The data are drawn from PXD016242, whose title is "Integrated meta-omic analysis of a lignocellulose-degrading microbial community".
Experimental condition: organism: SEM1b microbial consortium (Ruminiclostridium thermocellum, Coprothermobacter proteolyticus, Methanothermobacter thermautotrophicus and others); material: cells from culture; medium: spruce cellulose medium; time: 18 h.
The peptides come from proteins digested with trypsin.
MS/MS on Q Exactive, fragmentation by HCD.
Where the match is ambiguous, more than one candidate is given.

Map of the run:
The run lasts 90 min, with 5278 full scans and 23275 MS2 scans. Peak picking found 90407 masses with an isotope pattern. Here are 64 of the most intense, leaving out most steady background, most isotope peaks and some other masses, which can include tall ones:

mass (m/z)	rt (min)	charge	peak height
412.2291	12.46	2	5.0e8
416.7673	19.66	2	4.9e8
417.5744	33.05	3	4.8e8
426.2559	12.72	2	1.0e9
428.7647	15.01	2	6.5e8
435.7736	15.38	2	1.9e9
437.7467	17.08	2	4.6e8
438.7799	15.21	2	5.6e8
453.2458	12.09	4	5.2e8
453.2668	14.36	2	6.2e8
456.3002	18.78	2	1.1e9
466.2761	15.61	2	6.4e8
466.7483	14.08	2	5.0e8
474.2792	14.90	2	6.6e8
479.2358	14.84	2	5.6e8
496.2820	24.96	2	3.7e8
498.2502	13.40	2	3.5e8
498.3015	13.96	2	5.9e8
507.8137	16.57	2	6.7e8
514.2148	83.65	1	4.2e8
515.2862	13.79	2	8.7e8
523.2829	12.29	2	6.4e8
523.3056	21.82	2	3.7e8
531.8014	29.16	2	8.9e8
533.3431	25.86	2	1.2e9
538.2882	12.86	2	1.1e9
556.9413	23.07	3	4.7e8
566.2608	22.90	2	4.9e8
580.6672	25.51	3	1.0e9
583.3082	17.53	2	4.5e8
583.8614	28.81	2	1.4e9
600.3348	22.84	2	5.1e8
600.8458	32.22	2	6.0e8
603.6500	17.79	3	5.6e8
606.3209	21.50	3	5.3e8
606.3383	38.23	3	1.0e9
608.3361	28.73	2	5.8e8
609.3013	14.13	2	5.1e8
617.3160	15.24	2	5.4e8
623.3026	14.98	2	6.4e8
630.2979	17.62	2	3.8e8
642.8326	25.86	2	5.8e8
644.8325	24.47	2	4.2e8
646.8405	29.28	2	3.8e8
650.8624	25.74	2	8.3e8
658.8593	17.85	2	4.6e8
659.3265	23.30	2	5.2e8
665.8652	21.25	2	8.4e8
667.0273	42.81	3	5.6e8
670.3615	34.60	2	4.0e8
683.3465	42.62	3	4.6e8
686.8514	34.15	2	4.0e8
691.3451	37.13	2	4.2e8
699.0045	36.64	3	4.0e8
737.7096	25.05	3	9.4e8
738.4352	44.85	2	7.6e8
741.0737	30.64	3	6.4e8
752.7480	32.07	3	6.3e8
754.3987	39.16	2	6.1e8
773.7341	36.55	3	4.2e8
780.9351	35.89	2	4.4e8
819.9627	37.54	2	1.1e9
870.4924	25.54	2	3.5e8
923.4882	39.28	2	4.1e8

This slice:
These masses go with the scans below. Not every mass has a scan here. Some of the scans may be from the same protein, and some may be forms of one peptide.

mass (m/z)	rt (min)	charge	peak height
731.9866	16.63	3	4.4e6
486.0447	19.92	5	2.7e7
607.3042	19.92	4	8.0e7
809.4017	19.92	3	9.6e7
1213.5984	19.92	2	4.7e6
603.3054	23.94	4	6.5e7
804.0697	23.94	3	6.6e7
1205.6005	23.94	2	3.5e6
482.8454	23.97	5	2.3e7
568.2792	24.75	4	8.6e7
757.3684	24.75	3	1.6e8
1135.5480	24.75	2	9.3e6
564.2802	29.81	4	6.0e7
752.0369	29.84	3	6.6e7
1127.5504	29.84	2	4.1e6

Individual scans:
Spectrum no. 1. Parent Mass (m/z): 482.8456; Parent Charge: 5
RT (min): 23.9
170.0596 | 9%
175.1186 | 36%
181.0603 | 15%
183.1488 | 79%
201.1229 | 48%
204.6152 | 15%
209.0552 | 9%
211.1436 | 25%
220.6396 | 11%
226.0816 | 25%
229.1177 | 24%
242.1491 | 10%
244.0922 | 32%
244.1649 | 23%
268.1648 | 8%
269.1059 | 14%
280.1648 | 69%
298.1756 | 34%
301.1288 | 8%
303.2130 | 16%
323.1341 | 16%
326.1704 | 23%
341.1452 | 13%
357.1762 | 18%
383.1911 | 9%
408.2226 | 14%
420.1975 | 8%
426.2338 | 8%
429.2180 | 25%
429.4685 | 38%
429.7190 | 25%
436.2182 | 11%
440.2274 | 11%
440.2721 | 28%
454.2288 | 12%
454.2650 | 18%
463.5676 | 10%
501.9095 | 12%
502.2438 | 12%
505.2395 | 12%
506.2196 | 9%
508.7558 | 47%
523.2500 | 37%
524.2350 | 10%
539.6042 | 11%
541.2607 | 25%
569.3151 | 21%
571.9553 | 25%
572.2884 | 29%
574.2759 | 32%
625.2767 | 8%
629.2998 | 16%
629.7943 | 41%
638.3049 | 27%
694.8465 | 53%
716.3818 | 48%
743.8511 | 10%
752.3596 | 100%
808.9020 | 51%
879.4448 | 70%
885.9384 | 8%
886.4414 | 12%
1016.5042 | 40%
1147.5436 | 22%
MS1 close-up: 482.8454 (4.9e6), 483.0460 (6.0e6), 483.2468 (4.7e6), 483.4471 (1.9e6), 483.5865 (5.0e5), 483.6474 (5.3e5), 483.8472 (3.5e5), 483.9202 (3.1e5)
Labelled peaks:
- 752.3596: y11++
- 183.1488: int PI-CO
- 879.4448: y6
- 280.1648: int PIS-H2O
- 694.8465: y10++
- 808.9020: y12++
- 716.3818: y5
- 201.1229: int IS
- 508.7558: y7++
- 629.7943: y9-NH3++
- 1016.5042: y7
- 523.2500: b5-H2O
- 175.1186: y1
- 298.1756: int PIS
- 574.2759: y8++
- 244.0922: b2
- 572.2884: y13+++ iso1
- 440.2721: y3
- 638.3049: y9++
- 226.0816: b2-H2O
- 211.1436: int PI
- 571.9553: y13+++
- 541.2607: b5
- 229.1177: int LD
- 326.1704: int PLD
- 1147.5436: y8
- 569.3151: y4
- 454.2650: int PISVG
- 357.1762: int DLQ
- 303.2130: y2
- 629.2998: y9-H2O++
- 323.1341: b3-H2O
- 269.1059: int MH
- 341.1452: b3
- 502.2438: y11+++ iso1
- 501.9095: y11+++
- 454.2288: b4
- 886.4414: y14++ iso1
- 440.2274: y6++
- 539.6042: y12+++
- 436.2182: b4-H2O
- 220.6396: y3++
- 463.5676: y10+++
- 242.1491: int LQ
- 743.8511: y11-NH3++
- 524.2350: b5-NH3
- 383.1911: int GPLD
- 301.1288: int HY
- 268.1648: int GPL
- 885.9384: y14++
- 426.2338: a4
Candidates:
1) ENPISVGPLDLQMHYFEHKR | 0.99

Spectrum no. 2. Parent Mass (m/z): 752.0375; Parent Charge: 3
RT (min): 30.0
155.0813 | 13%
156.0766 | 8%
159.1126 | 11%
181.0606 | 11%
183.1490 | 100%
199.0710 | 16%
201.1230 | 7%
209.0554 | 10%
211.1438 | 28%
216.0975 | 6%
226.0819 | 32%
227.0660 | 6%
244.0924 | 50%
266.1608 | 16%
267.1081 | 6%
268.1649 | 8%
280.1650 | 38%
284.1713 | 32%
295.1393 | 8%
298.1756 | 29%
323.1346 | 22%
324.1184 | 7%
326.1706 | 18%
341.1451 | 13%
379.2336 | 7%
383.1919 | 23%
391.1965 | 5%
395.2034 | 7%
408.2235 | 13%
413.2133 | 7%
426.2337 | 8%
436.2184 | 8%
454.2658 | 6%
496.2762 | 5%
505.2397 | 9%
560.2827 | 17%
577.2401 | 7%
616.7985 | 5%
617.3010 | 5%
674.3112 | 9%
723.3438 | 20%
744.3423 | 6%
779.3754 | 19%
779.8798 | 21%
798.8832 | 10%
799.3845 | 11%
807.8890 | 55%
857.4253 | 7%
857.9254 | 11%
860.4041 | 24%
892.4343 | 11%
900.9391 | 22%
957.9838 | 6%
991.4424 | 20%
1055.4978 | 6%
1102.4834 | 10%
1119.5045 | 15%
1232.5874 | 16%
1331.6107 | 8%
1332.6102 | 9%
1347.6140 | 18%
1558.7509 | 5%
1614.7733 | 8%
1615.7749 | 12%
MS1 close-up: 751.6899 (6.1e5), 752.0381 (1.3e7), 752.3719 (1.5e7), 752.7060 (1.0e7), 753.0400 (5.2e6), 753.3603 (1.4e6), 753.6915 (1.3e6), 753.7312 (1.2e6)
Against scan 1, this peptide measures about 156.10 Da lighter. The peaks in common include that scan's b2 and b3. Moved by the same mass: scan 1's y3 to 284.1713 (y2 here), y4 to 413.2133 (y3 here), y5 to 560.2827 (y4 here), y6 to 723.3438 (y5 here), y7 to 860.4041 (y6 here).
Labelled peaks:
- 183.1490: int PI-CO
- 807.8890: y13++
- 244.0924: b2
- 280.1650: int PIS-H2O
- 284.1713: y2
- 226.0819: b2-H2O
- 298.1756: int PIS
- 211.1438: int PI
- 860.4041: y6
- 383.1919: int GPLD
- 900.9391: y15++
- 323.1346: b3-H2O
- 779.8798: y12++ iso1
- 991.4424: y7
- 723.3438: y5
- 779.3754: y12++
- 1347.6140: y10
- 326.1706: int PLD
- 560.2827: y4
- 266.1608: y2-H2O
- 1232.5874: y9
- 1119.5045: y8
- 341.1451: b3
- 155.0813: int GP
- 1615.7749: y13 iso1
- 799.3845: y13-H2O++ iso1
- 857.9254: y14++ iso1
- 892.4343: y15-NH3++
- 798.8832: y13-H2O++
- 1102.4834: y8-NH3
- 674.3112: y10++
- 1614.7733: y13
- 436.2184: b4-H2O
- 268.1649: int GPL
- 395.2034: y3-H2O
- 857.4253: y14++
- 413.2133: y3
- 577.2401: int HYFE
- 201.1230: int IS
- 324.1184: b3-NH3
- 454.2658: int PISVG
- 227.0660: b2-NH3
- 216.0975: a2
- 267.1081: int EH
- 617.3010: y9++ iso1
- 616.7985: y9++
Candidates:
1) ENPISVGPLDLQMHYFEHK | 0.99

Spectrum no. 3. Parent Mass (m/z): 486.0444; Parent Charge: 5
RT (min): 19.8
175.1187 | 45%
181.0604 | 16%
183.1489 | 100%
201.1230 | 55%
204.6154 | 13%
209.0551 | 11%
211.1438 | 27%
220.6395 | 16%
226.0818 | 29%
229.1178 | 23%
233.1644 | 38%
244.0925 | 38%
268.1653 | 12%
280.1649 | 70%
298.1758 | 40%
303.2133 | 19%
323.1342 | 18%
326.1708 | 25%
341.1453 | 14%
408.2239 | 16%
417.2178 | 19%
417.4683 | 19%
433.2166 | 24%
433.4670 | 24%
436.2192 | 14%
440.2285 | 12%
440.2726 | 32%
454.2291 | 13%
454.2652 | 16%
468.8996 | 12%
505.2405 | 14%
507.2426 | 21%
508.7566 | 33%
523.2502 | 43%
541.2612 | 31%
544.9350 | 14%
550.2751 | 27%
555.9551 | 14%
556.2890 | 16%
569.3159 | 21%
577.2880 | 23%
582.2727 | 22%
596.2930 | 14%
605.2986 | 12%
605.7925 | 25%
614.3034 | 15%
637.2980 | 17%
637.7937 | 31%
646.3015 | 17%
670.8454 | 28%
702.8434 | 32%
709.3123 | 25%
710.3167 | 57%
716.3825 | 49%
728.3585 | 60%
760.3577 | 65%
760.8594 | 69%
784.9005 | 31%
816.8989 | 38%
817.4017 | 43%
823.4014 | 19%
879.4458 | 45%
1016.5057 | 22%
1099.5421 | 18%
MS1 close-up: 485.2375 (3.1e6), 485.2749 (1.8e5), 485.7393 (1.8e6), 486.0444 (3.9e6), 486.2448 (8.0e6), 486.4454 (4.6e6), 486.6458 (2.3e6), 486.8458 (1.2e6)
Compared with scan 1, this peptide measures about 15.99 Da heavier. The peaks in common include scan 1's y3, y3++, y4, y5, y6, y6++, y7 and y7++. Moved by the same mass, divided by the ion's charge: that scan's y8++ to 582.2727, y9++ to 646.3015, y10++ to 702.8434, y10+++ to 468.8996, y11++ to 760.3577.
Labelled peaks:
- 183.1489: int PI-CO
- 280.1649: int PIS-H2O
- 760.8594: y11++ iso1
- 760.3577: y11++
- 728.3585: y11-CH4SO++
- 201.1230: int IS
- 716.3825: y5
- 879.4458: y6
- 175.1187: y1
- 817.4017: y12++ iso1
- 523.2502: b5-H2O
- 298.1758: int PIS
- 244.0925: b2
- 816.8989: y12++
- 508.7566: y7++
- 440.2726: y3
- 702.8434: y10++
- 784.9005: y12-CH4SO++
- 541.2612: b5
- 637.7937: y9-NH3++
- 226.0818: b2-H2O
- 670.8454: y10-CH4SO++
- 211.1438: int PI
- 550.2751: y8-CH4SO++
- 326.1708: int PLD
- 577.2880: y13+++
- 229.1178: int LD
- 1016.5057: y7
- 582.2727: y8++
- 507.2426: y11+++
- 569.3159: y4
- 303.2133: y2
- 323.1342: b3-H2O
- 1099.5421: y8-CH4SO
- 646.3015: y9++
- 637.2980: y9-H2O++
- 220.6395: y3++
- 454.2652: int PISVG
- 614.3034: y9-CH4SO++
- 436.2192: b4-H2O
- 596.2930: y14+++
- 341.1453: b3
- 544.9350: y12+++
- 454.2291: b4
- 468.8996: y10+++
- 440.2285: y6++
- 268.1653: int GPL
Candidates:
1) ENPISVGPLDLQM[+15.9949]HYFEHKR | 0.99

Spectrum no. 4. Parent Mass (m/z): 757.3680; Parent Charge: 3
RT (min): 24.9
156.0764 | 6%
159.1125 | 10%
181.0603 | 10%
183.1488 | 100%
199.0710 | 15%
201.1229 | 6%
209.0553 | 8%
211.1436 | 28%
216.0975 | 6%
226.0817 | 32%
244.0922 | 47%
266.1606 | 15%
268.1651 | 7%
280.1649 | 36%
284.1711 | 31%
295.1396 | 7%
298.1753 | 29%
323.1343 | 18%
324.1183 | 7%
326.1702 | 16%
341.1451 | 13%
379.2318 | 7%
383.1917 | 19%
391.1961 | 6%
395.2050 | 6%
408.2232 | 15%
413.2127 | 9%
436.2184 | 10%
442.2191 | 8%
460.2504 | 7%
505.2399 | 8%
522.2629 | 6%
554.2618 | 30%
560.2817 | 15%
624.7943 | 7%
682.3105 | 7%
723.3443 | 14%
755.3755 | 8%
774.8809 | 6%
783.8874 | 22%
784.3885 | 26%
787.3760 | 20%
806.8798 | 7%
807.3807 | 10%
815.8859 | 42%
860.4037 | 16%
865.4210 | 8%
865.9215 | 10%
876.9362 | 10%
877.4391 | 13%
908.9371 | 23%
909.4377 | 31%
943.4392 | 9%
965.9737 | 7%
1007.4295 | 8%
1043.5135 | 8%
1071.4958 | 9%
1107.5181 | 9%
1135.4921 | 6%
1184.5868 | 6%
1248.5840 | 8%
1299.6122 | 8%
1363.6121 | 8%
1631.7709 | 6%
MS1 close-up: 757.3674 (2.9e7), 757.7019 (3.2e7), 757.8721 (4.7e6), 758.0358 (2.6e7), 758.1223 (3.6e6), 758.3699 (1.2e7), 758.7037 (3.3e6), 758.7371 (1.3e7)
Relative to scan 2, this peptide measures about 15.99 Da heavier. Shared peaks include that scan's b2, b3, y2, y3, y4, y5 and y6. Shifted by that mass, divided by the ion's charge: scan 2's y7 to 1007.4295, y8 to 1135.4921, y9 to 1248.5840, y9++ to 624.7943, y10 to 1363.6121.
Labelled peaks:
- 244.0922: b2
- 815.8859: y13++
- 280.1649: int PIS-H2O
- 226.0817: b2-H2O
- 284.1711: y2
- 909.4377: y15++ iso1
- 298.1753: int PIS
- 784.3885: y13-CH4SO++ iso1
- 908.9371: y15++
- 783.8874: y13-CH4SO++
- 787.3760: y12++
- 383.1917: int GPLD
- 323.1343: b3-H2O
- 326.1702: int PLD
- 860.4037: y6
- 560.2817: y4
- 266.1606: y2-H2O
- 723.3443: y5
- 341.1451: b3
- 877.4391: y15-CH4SO++ iso1
- 865.9215: y14++ iso1
- 876.9362: y15-CH4SO++
- 807.3807: y13-NH3++
- 436.2184: b4-H2O
- 943.4392: y7-CH4SO
- 1071.4958: y8-CH4SO
- 413.2127: y3
- 1248.5840: y9
- 1363.6121: y10
- 755.3755: y12-CH4SO++
- 1007.4295: y7
- 865.4210: y14++
- 1299.6122: y10-CH4SO
- 268.1651: int GPL
- 806.8798: y13-H2O++
- 624.7943: y9++
- 682.3105: y10++
- 324.1183: b3-NH3
- 395.2050: y3-H2O
- 216.0975: a2
- 1135.4921: y8
- 1184.5868: y9-CH4SO
Candidates:
1) ENPISVGPLDLQM[+15.9949]HYFEHK | 0.99

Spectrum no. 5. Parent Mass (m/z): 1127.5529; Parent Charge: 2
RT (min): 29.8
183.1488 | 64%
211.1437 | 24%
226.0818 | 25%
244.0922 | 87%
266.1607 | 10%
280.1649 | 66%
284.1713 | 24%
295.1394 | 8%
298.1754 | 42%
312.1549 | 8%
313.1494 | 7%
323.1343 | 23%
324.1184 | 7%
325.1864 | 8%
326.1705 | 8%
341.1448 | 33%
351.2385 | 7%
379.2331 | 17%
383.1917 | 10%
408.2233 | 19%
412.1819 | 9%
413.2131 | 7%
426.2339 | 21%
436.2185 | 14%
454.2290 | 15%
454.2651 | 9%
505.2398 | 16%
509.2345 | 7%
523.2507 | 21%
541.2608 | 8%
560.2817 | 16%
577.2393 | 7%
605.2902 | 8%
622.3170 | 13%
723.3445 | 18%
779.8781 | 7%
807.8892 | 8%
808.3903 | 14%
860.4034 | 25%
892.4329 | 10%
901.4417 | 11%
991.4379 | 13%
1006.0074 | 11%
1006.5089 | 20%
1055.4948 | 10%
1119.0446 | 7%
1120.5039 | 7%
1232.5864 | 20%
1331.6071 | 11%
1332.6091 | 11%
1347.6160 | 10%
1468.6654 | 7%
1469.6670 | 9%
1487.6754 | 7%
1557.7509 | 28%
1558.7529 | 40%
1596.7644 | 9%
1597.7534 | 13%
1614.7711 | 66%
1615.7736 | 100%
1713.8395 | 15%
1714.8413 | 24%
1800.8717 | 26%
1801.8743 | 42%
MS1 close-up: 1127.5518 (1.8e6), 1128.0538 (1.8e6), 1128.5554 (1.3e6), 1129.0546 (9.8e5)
Same neutral mass as scan 2, in a different charge state and at about the same time. Shared peaks include that scan's y4, y5, y6, y7, y9, y10, y13 and y13++.
Labelled peaks:
- 1615.7736: y13 iso1
- 244.0922: b2
- 1614.7711: y13
- 280.1649: int PIS-H2O
- 183.1488: int PI-CO
- 298.1754: int PIS
- 1801.8743: y15 iso1
- 1558.7529: y12 iso1
- 341.1448: b3
- 1557.7509: y12
- 1800.8717: y15
- 226.0818: b2-H2O
- 860.4034: y6
- 211.1437: int PI
- 284.1713: y2
- 1714.8413: y14 iso1
- 323.1343: b3-H2O
- 426.2339: a4
- 523.2507: b5-H2O
- 1232.5864: y9
- 1006.5089: y17++ iso1
- 723.3445: y5
- 560.2817: y4
- 454.2290: b4
- 1713.8395: y14
- 436.2185: b4-H2O
- 808.3903: y13++ iso1
- 1597.7534: y13-NH3
- 991.4379: y7
- 622.3170: b6-H2O
- 1006.0074: y17++
- 266.1607: y2-H2O
- 892.4329: y15-NH3++
- 1347.6160: y10
- 383.1917: int GPLD
- 454.2651: int PISVG
- 1596.7644: y13-H2O
- 541.2608: b5
- 807.8892: y13++
- 325.1864: int NPI
- 326.1705: int PLD
- 324.1184: b3-NH3
- 577.2393: int HYFE
- 413.2131: y3
- 1119.0446: p-NH3++
- 313.1494: a3
Candidates:
1) ENPISVGPLDLQMHYFEHK | 0.99

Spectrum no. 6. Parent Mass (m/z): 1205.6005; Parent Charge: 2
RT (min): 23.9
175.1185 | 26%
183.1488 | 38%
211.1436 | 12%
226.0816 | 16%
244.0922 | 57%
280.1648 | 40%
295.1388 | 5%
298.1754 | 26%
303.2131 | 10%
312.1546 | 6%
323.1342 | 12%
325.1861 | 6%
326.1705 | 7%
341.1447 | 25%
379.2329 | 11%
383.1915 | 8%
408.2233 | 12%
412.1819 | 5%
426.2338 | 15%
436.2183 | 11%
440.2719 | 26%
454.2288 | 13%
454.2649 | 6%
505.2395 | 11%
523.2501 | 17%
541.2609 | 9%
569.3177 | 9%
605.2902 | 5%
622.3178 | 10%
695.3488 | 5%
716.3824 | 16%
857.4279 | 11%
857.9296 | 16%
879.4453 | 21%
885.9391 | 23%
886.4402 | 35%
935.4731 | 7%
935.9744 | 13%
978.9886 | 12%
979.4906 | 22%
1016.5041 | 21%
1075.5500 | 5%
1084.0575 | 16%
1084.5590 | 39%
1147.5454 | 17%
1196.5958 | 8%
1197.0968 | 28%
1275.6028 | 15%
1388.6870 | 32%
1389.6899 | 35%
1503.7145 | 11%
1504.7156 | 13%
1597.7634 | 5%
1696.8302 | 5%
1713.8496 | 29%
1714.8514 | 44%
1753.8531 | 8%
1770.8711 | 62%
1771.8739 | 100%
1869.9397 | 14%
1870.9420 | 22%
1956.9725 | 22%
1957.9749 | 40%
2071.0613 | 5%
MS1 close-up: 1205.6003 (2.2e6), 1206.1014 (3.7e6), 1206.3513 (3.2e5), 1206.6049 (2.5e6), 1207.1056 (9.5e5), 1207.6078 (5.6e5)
Same neutral mass as scan 1, in a different charge state and at about the same time. The peaks in common include that scan's y2, y3, y4, y5, y6, y7, y8 and y14++.
Labelled peaks:
- 1771.8739: y14 iso1
- 1770.8711: y14
- 244.0922: b2
- 1714.8514: y13 iso1
- 280.1648: int PIS-H2O
- 1957.9749: y16 iso1
- 1084.5590: y18++ iso1
- 183.1488: int PI-CO
- 1389.6899: y10 iso1
- 886.4402: y14++ iso1
- 1388.6870: y10
- 1713.8496: y13
- 1197.0968: p-NH3++
- 298.1754: int PIS
- 440.2719: y3
- 175.1185: y1
- 341.1447: b3
- 885.9391: y14++
- 1956.9725: y16
- 1870.9420: y15 iso1
- 979.4906: y16++ iso1
- 1016.5041: y7
- 879.4453: y6
- 523.2501: b5-H2O
- 1147.5454: y8
- 716.3824: y5
- 857.9296: y13++ iso1
- 226.0816: b2-H2O
- 1084.0575: y18++
- 426.2338: a4
- 1275.6028: y9
- 1869.9397: y15
- 935.9744: y15++ iso1
- 454.2288: b4
- 1504.7156: y11 iso1
- 211.1436: int PI
- 323.1342: b3-H2O
- 978.9886: y16++
- 1503.7145: y11
- 857.4279: y13++
- 436.2183: b4-H2O
- 303.2131: y2
- 622.3178: b6-H2O
- 569.3177: y4
- 541.2609: b5
- 1753.8531: y14-NH3
- 1196.5958: p-H2O++
- 383.1915: int GPLD
- 935.4731: y15++
- 326.1705: int PLD
- 454.2649: int PISVG
- 325.1861: int NPI
- 1075.5500: y18-NH3++
- 1696.8302: y13-NH3
Candidates:
1) ENPISVGPLDLQMHYFEHKR | 0.99

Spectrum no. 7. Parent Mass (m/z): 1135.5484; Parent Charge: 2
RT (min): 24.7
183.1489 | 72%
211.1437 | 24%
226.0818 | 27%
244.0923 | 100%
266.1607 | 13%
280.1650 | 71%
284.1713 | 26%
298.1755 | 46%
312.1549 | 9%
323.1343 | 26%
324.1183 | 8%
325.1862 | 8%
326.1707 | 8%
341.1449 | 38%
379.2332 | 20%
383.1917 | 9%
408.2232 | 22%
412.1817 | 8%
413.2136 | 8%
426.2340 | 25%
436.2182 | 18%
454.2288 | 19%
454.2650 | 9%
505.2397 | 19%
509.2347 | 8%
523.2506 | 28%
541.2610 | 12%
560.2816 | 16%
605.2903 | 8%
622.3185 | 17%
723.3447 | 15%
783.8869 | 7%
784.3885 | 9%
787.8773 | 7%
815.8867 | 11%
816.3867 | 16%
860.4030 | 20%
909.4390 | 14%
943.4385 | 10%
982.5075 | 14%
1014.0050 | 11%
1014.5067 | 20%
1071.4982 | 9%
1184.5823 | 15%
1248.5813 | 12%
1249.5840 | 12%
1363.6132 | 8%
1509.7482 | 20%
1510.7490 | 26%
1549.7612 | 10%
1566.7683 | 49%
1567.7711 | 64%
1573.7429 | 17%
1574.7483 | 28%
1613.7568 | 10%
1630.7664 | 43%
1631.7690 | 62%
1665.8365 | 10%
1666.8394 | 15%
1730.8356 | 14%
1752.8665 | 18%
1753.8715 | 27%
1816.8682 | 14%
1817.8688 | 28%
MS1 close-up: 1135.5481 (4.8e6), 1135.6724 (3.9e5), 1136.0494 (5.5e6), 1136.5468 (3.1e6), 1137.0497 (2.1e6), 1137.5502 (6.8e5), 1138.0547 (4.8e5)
The same neutral mass as scan 4, in a different charge state and at about the same time. Shared peaks include that scan's y2, y3, y4, y5, y6, y9, y10 and y13++.
Labelled peaks:
- 244.0923: b2
- 280.1650: int PIS-H2O
- 1567.7711: y13-CH4SO iso1
- 1631.7690: y13 iso1
- 1566.7683: y13-CH4SO
- 298.1755: int PIS
- 1630.7664: y13
- 341.1449: b3
- 523.2506: b5-H2O
- 1574.7483: y12 iso1
- 1817.8688: y15 iso1
- 226.0818: b2-H2O
- 1753.8715: y15-CH4SO iso1
- 1510.7490: y12-CH4SO iso1
- 323.1343: b3-H2O
- 284.1713: y2
- 426.2340: a4
- 1014.5067: y17++ iso1
- 860.4030: y6
- 1509.7482: y12-CH4SO
- 454.2288: b4
- 436.2182: b4-H2O
- 1752.8665: y15-CH4SO
- 1573.7429: y12
- 622.3185: b6-H2O
- 816.3867: y13++ iso1
- 560.2816: y4
- 723.3447: y5
- 1184.5823: y9-CH4SO
- 1666.8394: y14-CH4SO iso1
- 1816.8682: y15
- 266.1607: y2-H2O
- 541.2610: b5
- 1249.5840: y9 iso1
- 1248.5813: y9
- 1014.0050: y17++
- 815.8867: y13++
- 943.4385: y7-CH4SO
- 1665.8365: y14-CH4SO
- 454.2650: int PISVG
- 1071.4982: y8-CH4SO
- 784.3885: y13-CH4SO++ iso1
- 383.1917: int GPLD
- 325.1862: int NPI
- 326.1707: int PLD
- 1363.6132: y10
- 413.2136: y3
- 324.1183: b3-NH3
- 783.8869: y13-CH4SO++
Candidates:
1) ENPISVGPLDLQM[+15.9949]HYFEHK | 0.99

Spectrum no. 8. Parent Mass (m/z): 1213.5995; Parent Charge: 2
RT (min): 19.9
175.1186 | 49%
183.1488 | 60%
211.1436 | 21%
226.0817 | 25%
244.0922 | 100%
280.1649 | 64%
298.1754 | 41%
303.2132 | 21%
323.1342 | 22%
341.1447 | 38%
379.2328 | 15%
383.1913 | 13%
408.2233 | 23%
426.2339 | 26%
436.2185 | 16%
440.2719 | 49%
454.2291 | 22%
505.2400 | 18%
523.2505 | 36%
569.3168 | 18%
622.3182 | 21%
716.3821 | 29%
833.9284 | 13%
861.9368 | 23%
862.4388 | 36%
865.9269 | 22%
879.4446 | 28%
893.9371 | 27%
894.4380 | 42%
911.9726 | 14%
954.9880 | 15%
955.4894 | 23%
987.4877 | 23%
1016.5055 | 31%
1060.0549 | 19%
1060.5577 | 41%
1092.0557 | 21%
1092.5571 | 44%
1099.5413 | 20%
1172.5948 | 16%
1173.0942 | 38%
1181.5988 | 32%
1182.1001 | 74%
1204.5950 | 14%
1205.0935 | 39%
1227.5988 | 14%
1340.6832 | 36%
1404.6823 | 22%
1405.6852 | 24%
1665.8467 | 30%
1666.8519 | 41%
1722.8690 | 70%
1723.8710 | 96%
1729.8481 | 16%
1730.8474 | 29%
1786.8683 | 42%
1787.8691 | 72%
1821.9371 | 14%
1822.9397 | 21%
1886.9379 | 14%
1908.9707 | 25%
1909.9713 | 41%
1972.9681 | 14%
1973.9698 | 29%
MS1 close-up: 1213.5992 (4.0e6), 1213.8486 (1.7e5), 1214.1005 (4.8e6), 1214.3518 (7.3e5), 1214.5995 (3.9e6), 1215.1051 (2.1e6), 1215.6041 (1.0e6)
Same neutral mass as scan 3, at another charge and at about the same time. The peaks in common include that scan's b4, y1, y2, y3, y4, y5, y6 and y7.
Labelled peaks:
- 244.0922: b2
- 1723.8710: y14-CH4SO iso1
- 1182.1001: p-CH4SO++ iso1
- 1787.8691: y14 iso1
- 1722.8690: y14-CH4SO
- 280.1649: int PIS-H2O
- 440.2719: y3
- 175.1186: y1
- 1092.5571: y18++ iso1
- 1786.8683: y14
- 894.4380: y14++ iso1
- 1060.5577: y18-CH4SO++ iso1
- 1666.8519: y13-CH4SO iso1
- 1909.9713: y16-CH4SO iso1
- 298.1754: int PIS
- 1205.0935: p-NH3++
- 341.1447: b3
- 862.4388: y14-CH4SO++ iso1
- 523.2505: b5-H2O
- 1340.6832: y10-CH4SO
- 1181.5988: p-CH4SO++
- 1016.5055: y7
- 1665.8467: y13-CH4SO
- 1730.8474: y13 iso1
- 1973.9698: y16 iso1
- 716.3821: y5
- 879.4446: y6
- 893.9371: y14++
- 426.2339: a4
- 226.0817: b2-H2O
- 1908.9707: y16-CH4SO
- 1405.6852: y10 iso1
- 861.9368: y14-CH4SO++
- 1404.6823: y10
- 454.2291: b4
- 323.1342: b3-H2O
- 1822.9397: y15-CH4SO iso1
- 303.2132: y2
- 622.3182: b6-H2O
- 1092.0557: y18++
- 1099.5413: y8-CH4SO
- 1060.0549: y18-CH4SO++
- 569.3168: y4
- 1729.8481: y13
- 436.2185: b4-H2O
- 1227.5988: y9-CH4SO
- 1972.9681: y16
- 1204.5950: p-H2O++
- 1821.9371: y15-CH4SO
- 383.1913: int GPLD
Candidates:
1) ENPISVGPLDLQM[+15.9949]HYFEHKR | 0.99

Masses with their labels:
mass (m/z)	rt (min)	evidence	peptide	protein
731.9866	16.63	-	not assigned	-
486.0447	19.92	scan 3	ENPISVGPLDLQM[+15.9949]HYFEHKR	Pyruvate flavodoxin/ferredoxin oxidoreductase domain protein (A3DI15)
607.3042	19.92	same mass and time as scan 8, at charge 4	ENPISVGPLDLQM[+15.9949]HYFEHKR	Pyruvate flavodoxin/ferredoxin oxidoreductase domain protein (A3DI15)
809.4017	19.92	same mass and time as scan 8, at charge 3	ENPISVGPLDLQM[+15.9949]HYFEHKR	Pyruvate flavodoxin/ferredoxin oxidoreductase domain protein (A3DI15)
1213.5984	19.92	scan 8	ENPISVGPLDLQM[+15.9949]HYFEHKR	Pyruvate flavodoxin/ferredoxin oxidoreductase domain protein (A3DI15)
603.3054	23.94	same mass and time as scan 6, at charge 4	ENPISVGPLDLQMHYFEHKR	Pyruvate flavodoxin/ferredoxin oxidoreductase domain protein (A3DI15)
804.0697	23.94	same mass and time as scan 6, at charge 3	ENPISVGPLDLQMHYFEHKR	Pyruvate flavodoxin/ferredoxin oxidoreductase domain protein (A3DI15)
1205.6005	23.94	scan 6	ENPISVGPLDLQMHYFEHKR	Pyruvate flavodoxin/ferredoxin oxidoreductase domain protein (A3DI15)
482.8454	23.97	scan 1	ENPISVGPLDLQMHYFEHKR	Pyruvate flavodoxin/ferredoxin oxidoreductase domain protein (A3DI15)
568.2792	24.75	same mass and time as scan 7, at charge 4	ENPISVGPLDLQM[+15.9949]HYFEHK	Pyruvate flavodoxin/ferredoxin oxidoreductase domain protein (A3DI15)
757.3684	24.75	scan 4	ENPISVGPLDLQM[+15.9949]HYFEHK	Pyruvate flavodoxin/ferredoxin oxidoreductase domain protein (A3DI15)
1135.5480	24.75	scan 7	ENPISVGPLDLQM[+15.9949]HYFEHK	Pyruvate flavodoxin/ferredoxin oxidoreductase domain protein (A3DI15)
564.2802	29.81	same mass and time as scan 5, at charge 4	ENPISVGPLDLQMHYFEHK	Pyruvate flavodoxin/ferredoxin oxidoreductase domain protein (A3DI15)
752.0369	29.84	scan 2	ENPISVGPLDLQMHYFEHK	Pyruvate flavodoxin/ferredoxin oxidoreductase domain protein (A3DI15)
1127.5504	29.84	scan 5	ENPISVGPLDLQMHYFEHK	Pyruvate flavodoxin/ferredoxin oxidoreductase domain protein (A3DI15)

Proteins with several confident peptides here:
- Scans 1, 2, 3, 4, 5, 6, 7 and 8: 2 peptides of Pyruvate flavodoxin/ferredoxin oxidoreductase domain protein (Cthe_2392, A3DI15, Acetivibrio thermocellus). These scans cover residues 204-223 of its 394 residues.